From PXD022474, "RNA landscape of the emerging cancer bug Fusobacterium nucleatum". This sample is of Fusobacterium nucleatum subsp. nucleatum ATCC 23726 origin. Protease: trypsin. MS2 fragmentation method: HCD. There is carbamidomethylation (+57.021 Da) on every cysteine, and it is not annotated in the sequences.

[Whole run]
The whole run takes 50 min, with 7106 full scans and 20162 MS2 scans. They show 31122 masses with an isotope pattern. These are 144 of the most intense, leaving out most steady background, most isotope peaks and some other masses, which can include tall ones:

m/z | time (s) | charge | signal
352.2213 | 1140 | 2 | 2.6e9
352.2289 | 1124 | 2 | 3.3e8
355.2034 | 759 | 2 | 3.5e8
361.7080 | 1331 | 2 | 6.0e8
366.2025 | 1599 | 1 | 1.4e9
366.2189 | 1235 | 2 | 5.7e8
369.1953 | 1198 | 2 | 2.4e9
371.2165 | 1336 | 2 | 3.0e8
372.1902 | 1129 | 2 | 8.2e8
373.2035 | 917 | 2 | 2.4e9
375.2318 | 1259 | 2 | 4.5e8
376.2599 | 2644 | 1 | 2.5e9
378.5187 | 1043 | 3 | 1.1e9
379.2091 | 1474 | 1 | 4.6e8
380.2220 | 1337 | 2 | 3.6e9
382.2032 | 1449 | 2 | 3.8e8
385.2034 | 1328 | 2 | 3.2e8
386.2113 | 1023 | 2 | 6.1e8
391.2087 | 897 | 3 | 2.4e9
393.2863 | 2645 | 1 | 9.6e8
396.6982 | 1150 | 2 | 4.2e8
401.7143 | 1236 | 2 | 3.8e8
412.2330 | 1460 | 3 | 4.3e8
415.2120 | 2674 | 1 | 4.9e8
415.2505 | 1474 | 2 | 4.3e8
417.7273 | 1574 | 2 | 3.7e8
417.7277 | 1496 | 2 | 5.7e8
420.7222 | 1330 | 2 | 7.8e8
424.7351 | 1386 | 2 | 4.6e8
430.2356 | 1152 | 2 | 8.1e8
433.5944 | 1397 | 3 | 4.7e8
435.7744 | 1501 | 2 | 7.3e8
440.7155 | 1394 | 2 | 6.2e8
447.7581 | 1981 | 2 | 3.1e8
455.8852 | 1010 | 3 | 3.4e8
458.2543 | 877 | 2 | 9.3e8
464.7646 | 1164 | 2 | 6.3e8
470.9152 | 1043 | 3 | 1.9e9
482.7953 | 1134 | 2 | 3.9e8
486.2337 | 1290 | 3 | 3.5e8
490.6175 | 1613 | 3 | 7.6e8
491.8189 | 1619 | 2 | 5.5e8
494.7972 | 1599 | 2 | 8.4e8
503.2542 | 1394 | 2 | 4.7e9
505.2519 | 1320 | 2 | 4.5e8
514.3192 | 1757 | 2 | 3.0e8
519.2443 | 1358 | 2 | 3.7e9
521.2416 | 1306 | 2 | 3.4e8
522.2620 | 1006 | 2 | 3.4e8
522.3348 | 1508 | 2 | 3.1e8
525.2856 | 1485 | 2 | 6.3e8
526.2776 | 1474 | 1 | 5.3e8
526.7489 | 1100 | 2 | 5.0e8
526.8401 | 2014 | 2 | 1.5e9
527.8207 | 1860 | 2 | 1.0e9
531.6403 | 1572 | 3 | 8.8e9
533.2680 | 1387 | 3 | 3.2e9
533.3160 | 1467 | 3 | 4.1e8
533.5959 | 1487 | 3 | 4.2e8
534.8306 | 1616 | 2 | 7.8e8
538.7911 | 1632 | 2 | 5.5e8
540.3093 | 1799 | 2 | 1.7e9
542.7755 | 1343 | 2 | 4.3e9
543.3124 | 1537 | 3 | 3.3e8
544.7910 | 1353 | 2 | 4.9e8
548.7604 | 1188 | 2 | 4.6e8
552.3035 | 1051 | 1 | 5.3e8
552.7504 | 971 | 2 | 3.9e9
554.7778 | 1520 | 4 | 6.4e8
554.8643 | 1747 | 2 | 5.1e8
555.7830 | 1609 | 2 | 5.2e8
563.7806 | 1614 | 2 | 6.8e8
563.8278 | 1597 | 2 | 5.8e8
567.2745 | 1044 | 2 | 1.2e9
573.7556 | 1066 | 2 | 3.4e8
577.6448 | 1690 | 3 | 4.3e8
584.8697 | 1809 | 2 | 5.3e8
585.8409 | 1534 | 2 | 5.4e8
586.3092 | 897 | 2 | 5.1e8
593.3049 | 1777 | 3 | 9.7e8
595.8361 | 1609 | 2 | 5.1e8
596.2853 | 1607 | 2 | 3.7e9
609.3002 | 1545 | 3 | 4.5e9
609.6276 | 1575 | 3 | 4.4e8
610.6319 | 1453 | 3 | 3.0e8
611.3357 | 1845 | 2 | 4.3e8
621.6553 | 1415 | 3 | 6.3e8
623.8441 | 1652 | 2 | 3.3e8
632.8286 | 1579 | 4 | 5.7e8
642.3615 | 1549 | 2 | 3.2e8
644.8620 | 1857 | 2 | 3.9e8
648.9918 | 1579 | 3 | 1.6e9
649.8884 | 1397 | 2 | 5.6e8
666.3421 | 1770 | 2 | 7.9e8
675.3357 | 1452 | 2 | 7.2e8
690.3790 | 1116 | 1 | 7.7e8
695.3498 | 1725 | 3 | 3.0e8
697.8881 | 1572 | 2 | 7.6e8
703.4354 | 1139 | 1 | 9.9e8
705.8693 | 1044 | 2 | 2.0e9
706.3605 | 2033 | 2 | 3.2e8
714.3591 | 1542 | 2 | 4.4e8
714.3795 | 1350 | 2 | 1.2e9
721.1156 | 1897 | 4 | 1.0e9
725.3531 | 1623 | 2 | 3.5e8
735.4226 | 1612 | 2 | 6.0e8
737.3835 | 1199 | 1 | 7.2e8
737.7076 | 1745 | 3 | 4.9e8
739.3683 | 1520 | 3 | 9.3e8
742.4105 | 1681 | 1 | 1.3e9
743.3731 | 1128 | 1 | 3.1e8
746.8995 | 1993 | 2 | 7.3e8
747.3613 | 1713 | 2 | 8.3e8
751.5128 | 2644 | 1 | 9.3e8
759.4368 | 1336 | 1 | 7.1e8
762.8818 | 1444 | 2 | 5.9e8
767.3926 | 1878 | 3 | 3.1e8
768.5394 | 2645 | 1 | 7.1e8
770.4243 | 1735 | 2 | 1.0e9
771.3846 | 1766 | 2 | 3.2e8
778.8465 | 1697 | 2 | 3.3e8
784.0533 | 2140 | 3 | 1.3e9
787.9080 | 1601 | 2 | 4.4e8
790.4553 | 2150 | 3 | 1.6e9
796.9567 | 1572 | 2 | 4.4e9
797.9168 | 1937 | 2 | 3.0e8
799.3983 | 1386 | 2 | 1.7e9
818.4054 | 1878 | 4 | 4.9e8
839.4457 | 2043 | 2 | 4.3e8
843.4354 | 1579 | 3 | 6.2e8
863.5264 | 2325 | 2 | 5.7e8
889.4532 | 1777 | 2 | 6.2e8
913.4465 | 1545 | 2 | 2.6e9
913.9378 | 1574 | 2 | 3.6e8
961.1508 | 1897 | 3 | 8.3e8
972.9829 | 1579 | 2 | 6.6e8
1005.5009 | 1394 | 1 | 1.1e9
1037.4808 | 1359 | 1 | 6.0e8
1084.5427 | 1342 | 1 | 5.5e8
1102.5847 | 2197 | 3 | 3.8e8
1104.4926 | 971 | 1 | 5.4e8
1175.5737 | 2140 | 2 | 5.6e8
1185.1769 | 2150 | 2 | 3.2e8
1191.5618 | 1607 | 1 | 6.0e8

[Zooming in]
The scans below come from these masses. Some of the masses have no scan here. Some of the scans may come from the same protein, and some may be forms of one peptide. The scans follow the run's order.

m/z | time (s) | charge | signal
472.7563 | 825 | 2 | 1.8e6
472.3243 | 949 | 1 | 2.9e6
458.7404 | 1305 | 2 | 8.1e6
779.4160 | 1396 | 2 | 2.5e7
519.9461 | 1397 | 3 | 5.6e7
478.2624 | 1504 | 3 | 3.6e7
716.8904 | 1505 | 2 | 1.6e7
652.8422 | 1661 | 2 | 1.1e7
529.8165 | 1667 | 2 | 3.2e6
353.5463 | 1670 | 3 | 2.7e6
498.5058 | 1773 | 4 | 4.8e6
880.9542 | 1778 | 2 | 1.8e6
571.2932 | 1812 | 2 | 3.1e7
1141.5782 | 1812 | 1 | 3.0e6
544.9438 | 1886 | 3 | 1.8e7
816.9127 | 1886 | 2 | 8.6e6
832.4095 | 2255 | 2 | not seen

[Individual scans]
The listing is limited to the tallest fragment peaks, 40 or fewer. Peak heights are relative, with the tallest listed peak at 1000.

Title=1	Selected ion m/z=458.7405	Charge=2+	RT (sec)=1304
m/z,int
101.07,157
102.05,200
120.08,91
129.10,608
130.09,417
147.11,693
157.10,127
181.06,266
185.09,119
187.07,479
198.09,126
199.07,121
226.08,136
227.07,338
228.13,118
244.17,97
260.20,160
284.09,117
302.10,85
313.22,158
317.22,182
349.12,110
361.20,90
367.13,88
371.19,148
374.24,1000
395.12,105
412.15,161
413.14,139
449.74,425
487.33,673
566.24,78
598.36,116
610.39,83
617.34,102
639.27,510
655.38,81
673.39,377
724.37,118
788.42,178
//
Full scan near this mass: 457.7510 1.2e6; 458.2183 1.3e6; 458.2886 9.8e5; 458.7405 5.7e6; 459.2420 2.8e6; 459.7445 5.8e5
Interpreted peaks: 374.24 is y4; 147.11 is y1; 487.33 is y5; 129.10 is y1-H2O; 639.27 is b7-H2O; 187.07 is int(GE); 449.74 is parent-H2O(2+); 130.09 is y1-NH3; 673.39 is y7; 227.07 is b2-NH3; 102.05 is imm. E; 317.22 is y3; 788.42 is y8; 412.15 is b4-H2O; 260.20 is y2; 101.07 is a1; 226.08 is b2-H2O; 228.13 is int(LGG); 284.09 is b3-NH3; 598.36 is y6-H2O; 244.17 is y5(2+); 302.10 is int(DGE); 655.38 is y7-H2O
Possible peptides: {"QDGELGGIK": 0.99}

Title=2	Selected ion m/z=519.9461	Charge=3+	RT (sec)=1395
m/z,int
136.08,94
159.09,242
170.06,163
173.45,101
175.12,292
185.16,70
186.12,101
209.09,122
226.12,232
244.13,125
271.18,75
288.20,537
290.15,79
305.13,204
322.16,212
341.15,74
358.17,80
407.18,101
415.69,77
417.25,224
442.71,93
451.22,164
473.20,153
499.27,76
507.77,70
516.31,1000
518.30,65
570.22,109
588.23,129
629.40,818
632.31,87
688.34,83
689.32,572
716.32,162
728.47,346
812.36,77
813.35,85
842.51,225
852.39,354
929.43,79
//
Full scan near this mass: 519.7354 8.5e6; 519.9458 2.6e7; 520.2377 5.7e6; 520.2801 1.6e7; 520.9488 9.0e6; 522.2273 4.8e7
Interpreted peaks: 516.31 is y4; 629.40 is y5; 288.20 is y2; 728.47 is y6; 175.12 is y1; 226.12 is b2-H2O; 842.51 is y7; 417.25 is y3; 716.32 is b6; 473.20 is b4; 588.23 is b5; 244.13 is b2; 570.22 is b5-H2O; 407.18 is b7-NH3(2+); 358.17 is b3; 929.43 is b8; 415.69 is b7(2+); 812.36 is b7-H2O; 271.18 is y2-NH3; 341.15 is b3-NH3
Possible peptides: {"DKNDDKNVIVEIR": 0.99}

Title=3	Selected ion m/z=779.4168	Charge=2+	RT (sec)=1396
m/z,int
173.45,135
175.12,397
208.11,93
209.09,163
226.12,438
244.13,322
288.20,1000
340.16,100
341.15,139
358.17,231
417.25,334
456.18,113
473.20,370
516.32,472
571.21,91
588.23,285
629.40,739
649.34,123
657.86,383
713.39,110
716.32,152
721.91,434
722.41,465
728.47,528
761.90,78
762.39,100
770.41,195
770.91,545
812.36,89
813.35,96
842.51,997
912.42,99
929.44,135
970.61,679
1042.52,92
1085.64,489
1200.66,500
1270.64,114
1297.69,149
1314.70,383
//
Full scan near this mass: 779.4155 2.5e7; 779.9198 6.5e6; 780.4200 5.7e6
The same neutral mass as scan 2, at another charge and at about the same time. Shared peaks include that scan's b8, y1, y2, y3, y4, y5, y6 and y7.
Interpreted peaks: 288.20 is y2; 842.51 is y7; 629.40 is y5; 970.61 is y8; 770.91 is parent-NH3(2+); 728.47 is y6; 1200.66 is y10; 1085.64 is y9; 516.32 is y4; 722.41 is y12(2+) isotope; 226.12 is b2-H2O; 721.91 is y12(2+); 175.12 is y1; 657.86 is y11(2+); 1314.70 is y11; 473.20 is b4; 417.25 is y3; 244.13 is b2; 588.23 is b5; 358.17 is b3; 770.41 is parent-H2O(2+); 716.32 is b6; 1297.69 is y11-NH3; 341.15 is b3-NH3; 929.44 is b8; 649.34 is y11-NH3(2+); 1270.64 is b11; 456.18 is b4-NH3; 713.39 is y12-NH3(2+); 340.16 is b3-H2O; 912.42 is b8-NH3; 1042.52 is b9; 571.21 is b5-NH3; 812.36 is b7-H2O
Possible peptides: {"DKNDDKNVIVEIR": 0.99}

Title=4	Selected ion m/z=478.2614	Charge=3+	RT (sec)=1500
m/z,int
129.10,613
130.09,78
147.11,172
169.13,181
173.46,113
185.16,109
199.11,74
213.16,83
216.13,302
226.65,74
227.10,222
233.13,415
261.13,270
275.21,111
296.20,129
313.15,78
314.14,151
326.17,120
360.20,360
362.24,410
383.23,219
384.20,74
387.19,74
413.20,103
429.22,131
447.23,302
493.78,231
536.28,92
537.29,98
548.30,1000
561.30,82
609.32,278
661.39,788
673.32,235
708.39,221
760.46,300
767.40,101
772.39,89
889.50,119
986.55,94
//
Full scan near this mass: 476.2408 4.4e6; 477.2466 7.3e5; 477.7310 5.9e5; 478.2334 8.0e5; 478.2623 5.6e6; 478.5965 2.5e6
Interpreted peaks: 548.30 is y5; 661.39 is y6; 129.10 is y1-H2O; 233.13 is a2; 362.24 is y3; 360.20 is b3; 447.23 is b4; 216.13 is int(SK); 760.46 is y7; 609.32 is b6-CH4SO; 261.13 is b2; 673.32 is b6; 493.78 is y9(2+); 227.10 is int(PE); 708.39 is b7-CH4SO; 383.23 is b4-CH4SO; 147.11 is y1; 314.14 is int(SPE); 429.22 is b4-H2O; 296.20 is b3-CH4SO; 326.17 is int(PEV); 889.50 is y8; 275.21 is y2; 185.16 is int(LV-CO); 413.20 is int(VSPE); 537.29 is y10(2+); 986.55 is y9; 772.39 is b7; 213.16 is int(LV); 130.09 is y1-NH3; 387.19 is int(LADS); 199.11 is int(PE-CO)
Possible peptides: {"M[+15.9949]LVSPEVLADSKK": 0.99}

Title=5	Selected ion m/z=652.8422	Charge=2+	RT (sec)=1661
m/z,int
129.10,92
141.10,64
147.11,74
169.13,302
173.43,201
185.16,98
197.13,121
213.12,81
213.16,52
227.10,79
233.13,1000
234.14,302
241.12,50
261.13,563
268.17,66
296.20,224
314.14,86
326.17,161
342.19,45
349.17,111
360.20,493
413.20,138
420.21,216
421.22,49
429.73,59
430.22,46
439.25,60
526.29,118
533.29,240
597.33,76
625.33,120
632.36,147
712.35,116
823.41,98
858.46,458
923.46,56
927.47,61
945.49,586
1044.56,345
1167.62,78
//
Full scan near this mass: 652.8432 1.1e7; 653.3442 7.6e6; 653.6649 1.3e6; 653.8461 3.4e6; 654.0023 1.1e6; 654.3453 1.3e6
Against scan 4, this peptide measures about 128.09 Da lighter. Recurring here: that scan's b2, b3 and y1. Shifted by that mass, divided by the ion's charge: that scan's y5 to 420.21 (y4 here), y6 to 533.29 (y5 here), y7 to 632.36 (y6 here), y9 to 858.46 (y8 here), y9(2+) to 429.73 (y8(2+) here).
Interpreted peaks: 233.13 is a2; 945.49 is y9; 261.13 is b2; 360.20 is b3; 858.46 is y8; 1044.56 is y10; 533.29 is y5; 296.20 is b3-CH4SO; 420.21 is y4; 326.17 is int(PEV); 632.36 is y6; 413.20 is int(VSPE); 197.13 is b2-CH4SO; 349.17 is y3; 185.16 is int(LV-CO); 129.10 is y1-H2O; 314.14 is int(SPE); 227.10 is int(PE); 147.11 is y1; 927.47 is y9-H2O; 429.73 is y8(2+); 213.16 is int(LV); 421.22 is y8-NH3(2+); 342.19 is b3-H2O
Possible peptides: {"M[+15.9949]LVSPEVLADSK": 0.99}

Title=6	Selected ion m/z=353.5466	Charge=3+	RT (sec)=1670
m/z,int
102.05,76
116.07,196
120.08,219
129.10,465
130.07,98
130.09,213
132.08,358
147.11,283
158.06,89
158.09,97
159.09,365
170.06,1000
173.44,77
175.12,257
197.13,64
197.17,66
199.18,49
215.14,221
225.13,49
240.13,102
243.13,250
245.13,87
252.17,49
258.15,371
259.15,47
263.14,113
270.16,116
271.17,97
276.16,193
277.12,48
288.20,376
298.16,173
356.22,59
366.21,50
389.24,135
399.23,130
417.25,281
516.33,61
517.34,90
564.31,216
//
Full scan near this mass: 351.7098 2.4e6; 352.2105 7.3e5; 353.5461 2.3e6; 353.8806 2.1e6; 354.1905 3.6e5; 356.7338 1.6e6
Interpreted peaks: 129.10 is y1-H2O; 258.15 is y2-H2O; 159.09 is imm. W; 147.11 is y1; 130.09 is y1-NH3; 276.16 is y2; 298.16 is b2-NH3; 389.24 is y3; 158.09 is b2(2+); 102.05 is imm. E; 356.22 is int(IEI)
Possible peptides: {"WKIEIIEK": 0.98}

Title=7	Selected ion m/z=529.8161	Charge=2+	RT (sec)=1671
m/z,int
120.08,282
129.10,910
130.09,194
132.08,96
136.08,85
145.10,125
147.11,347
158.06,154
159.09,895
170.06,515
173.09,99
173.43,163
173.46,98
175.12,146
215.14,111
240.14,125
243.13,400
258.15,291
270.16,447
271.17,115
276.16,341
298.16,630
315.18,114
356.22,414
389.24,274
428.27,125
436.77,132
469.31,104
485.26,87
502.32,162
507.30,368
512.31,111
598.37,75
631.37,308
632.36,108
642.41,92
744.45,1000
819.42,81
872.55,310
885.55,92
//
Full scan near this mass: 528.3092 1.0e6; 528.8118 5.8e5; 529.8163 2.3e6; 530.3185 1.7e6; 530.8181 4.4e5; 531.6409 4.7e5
Same neutral mass as scan 6, at another charge and at about the same time. Recurring here: that scan's y1, y2 and y3.
Interpreted peaks: 744.45 is y6; 129.10 is y1-H2O; 159.09 is imm. W; 298.16 is b2-NH3; 356.22 is int(IEI); 243.13 is int(IE); 147.11 is y1; 276.16 is y2; 872.55 is y7; 631.37 is y5; 258.15 is y2-H2O; 389.24 is y3; 130.09 is y1-NH3; 502.32 is y4; 436.77 is y7(2+); 428.27 is b3; 315.18 is b2; 215.14 is int(IE-CO); 469.31 is int(IEII); 485.26 is int(EIIE)
Possible peptides: {"WKIEIIEK": 0.99}

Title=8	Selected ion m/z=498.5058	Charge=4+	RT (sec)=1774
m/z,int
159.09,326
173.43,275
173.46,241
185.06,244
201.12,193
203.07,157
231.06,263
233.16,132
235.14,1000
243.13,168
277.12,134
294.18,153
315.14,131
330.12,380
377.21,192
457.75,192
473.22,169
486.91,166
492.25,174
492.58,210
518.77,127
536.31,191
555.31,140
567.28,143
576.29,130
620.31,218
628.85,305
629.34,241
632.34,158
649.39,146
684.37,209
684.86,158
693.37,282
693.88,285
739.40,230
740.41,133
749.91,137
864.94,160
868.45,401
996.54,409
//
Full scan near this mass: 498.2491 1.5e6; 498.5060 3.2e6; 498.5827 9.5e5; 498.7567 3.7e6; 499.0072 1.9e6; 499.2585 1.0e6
Interpreted peaks: 235.14 is a2; 996.54 is y8; 868.45 is y7; 628.85 is y10(2+); 693.88 is y11(2+) isotope; 693.37 is y11(2+); 739.40 is y6; 684.37 is y11-H2O(2+); 377.21 is y3; 864.94 is y14(2+); 684.86 is y11-NH3(2+); 555.31 is y9(2+); 749.91 is y12(2+)
Possible peptides: {"YVDDIEFIKESFKTEK": 0.99}

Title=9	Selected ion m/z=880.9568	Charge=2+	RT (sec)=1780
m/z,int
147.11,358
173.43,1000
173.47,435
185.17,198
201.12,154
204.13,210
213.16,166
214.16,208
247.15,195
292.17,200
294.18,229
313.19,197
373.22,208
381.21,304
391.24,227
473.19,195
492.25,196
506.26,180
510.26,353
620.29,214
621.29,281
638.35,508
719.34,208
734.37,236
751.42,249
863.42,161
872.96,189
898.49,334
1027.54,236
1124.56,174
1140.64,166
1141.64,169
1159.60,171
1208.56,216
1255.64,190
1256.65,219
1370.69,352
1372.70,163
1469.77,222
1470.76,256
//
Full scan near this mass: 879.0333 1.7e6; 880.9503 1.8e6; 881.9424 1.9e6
Interpreted peaks: 638.35 is y5; 147.11 is y1; 510.26 is y4; 1370.69 is y11; 898.49 is y7; 381.21 is y3; 621.29 is b5; 1470.76 is y12 isotope; 751.42 is y6; 1027.54 is y8; 734.37 is b6; 294.18 is y2; 391.24 is b3; 1469.77 is y12; 1256.65 is y10 isotope; 373.22 is b3-H2O; 292.17 is b2; 492.25 is y4-H2O; 473.19 is int(DDIE); 1255.64 is y10; 506.26 is b4; 1141.64 is y9 isotope; 1140.64 is y9; 863.42 is b7
Possible peptides: {"KYVDDIEFIKESFK": 0.99}

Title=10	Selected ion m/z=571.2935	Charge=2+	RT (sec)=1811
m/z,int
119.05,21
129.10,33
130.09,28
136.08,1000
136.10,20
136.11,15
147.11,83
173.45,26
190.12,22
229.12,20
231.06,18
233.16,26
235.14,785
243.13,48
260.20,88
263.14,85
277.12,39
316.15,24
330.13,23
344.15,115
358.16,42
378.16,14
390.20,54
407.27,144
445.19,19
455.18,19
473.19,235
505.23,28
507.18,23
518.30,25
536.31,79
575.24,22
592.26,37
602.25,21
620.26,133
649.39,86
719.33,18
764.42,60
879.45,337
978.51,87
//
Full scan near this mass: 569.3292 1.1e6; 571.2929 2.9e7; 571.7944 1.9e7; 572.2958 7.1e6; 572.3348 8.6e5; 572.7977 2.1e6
Interpreted peaks: 136.08 is imm. Y; 235.14 is a2; 879.45 is y7; 473.19 is int(DDIE); 407.27 is y3; 344.15 is int(DDI); 260.20 is y2; 978.51 is y8; 649.39 is y5; 263.14 is b2; 147.11 is y1; 536.31 is y4; 764.42 is y6; 390.20 is int(IEF); 243.13 is int(IE); 358.16 is int(DIE); 277.12 is int(EF); 129.10 is y1-H2O; 130.09 is y1-NH3; 505.23 is int(DIEF); 518.30 is y4-H2O; 330.13 is int(VDD); 229.12 is int(DI); 231.06 is int(DD)
Possible peptides: {"YVDDIEFIK": 0.99}

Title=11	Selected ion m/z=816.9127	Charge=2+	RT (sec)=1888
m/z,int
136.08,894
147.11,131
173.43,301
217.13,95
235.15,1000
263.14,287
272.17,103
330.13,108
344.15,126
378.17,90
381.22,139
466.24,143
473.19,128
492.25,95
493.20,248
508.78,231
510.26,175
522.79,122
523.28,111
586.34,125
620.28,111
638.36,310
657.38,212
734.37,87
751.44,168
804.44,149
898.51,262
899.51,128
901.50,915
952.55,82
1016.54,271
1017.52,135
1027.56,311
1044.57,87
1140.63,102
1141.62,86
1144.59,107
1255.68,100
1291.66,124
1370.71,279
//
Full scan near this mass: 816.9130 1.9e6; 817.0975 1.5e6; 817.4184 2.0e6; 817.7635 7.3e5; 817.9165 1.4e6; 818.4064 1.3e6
Compared with scan 9, the neutral mass is about 128.09 Da lighter. Shared peaks include scan 9's y3, y4, y5, y6, y7, y8, y9 and y11. Shifted by that mass: scan 9's b3 to 263.14 (b2 here), b4 to 378.17 (b3 here), b5 to 493.20 (b4 here).
Interpreted peaks: 235.15 is a2; 136.08 is imm. Y; 1027.56 is y8; 638.36 is y5; 263.14 is b2; 1370.71 is y11; 898.51 is y7; 493.20 is b4; 510.26 is y4; 751.44 is y6; 381.22 is y3; 147.11 is y1; 473.19 is int(DDIE); 344.15 is int(DDI); 330.13 is int(VDD); 1140.63 is y9; 1255.68 is y10; 492.25 is y4-H2O; 378.17 is b3
Possible peptides: {"YVDDIEFIKESFK": 0.99}

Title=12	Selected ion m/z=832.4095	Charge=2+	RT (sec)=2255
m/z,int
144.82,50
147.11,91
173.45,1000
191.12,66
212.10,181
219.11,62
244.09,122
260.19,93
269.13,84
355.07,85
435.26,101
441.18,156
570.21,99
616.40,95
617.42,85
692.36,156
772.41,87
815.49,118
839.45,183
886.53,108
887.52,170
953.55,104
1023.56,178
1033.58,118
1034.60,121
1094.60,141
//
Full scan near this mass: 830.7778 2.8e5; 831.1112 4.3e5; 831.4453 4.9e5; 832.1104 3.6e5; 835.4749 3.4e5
Interpreted peaks: 839.45 is y7; 212.10 is b3; 1023.56 is y9; 441.18 is b6; 692.36 is y6; 1094.60 is y10; 435.26 is y3; 570.21 is b7; 269.13 is b4
Possible peptides: {"[+26.0157]-GGAGGDEAALFAADLFR": 0.90}

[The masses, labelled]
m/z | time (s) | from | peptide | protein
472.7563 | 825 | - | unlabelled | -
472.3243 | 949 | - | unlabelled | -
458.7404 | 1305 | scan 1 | QDGELGGIK | a variant or close relative of prfA
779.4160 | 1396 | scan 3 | DKNDDKNVIVEIR | prfA
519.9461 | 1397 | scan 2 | DKNDDKNVIVEIR | prfA
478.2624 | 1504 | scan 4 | M[+15.9949]LVSPEVLADSKK | prfA
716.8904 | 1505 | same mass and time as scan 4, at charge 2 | M[+15.9949]LVSPEVLADSKK | prfA
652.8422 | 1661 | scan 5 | M[+15.9949]LVSPEVLADSK | prfA
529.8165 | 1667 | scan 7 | WKIEIIEK | prfA
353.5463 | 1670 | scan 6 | WKIEIIEK | prfA
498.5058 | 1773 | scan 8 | YVDDIEFIKESFKTEK | prfA
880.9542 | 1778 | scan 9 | KYVDDIEFIKESFK | prfA
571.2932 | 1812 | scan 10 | YVDDIEFIK | prfA
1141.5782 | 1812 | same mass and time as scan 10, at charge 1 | YVDDIEFIK | prfA
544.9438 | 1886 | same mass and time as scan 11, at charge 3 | YVDDIEFIKESFK | prfA
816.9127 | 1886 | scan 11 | YVDDIEFIKESFK | prfA
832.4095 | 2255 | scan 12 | [+26.0157]-GGAGGDEAALFAADLFR | prfA

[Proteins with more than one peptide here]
- Scans 1, 2, 3, 4, 5, 6, 7, 8, 9, 10, 11 and 12: 10 peptides of Peptide chain release factor 1 (prfA, Q8R5W0) or of its close relatives.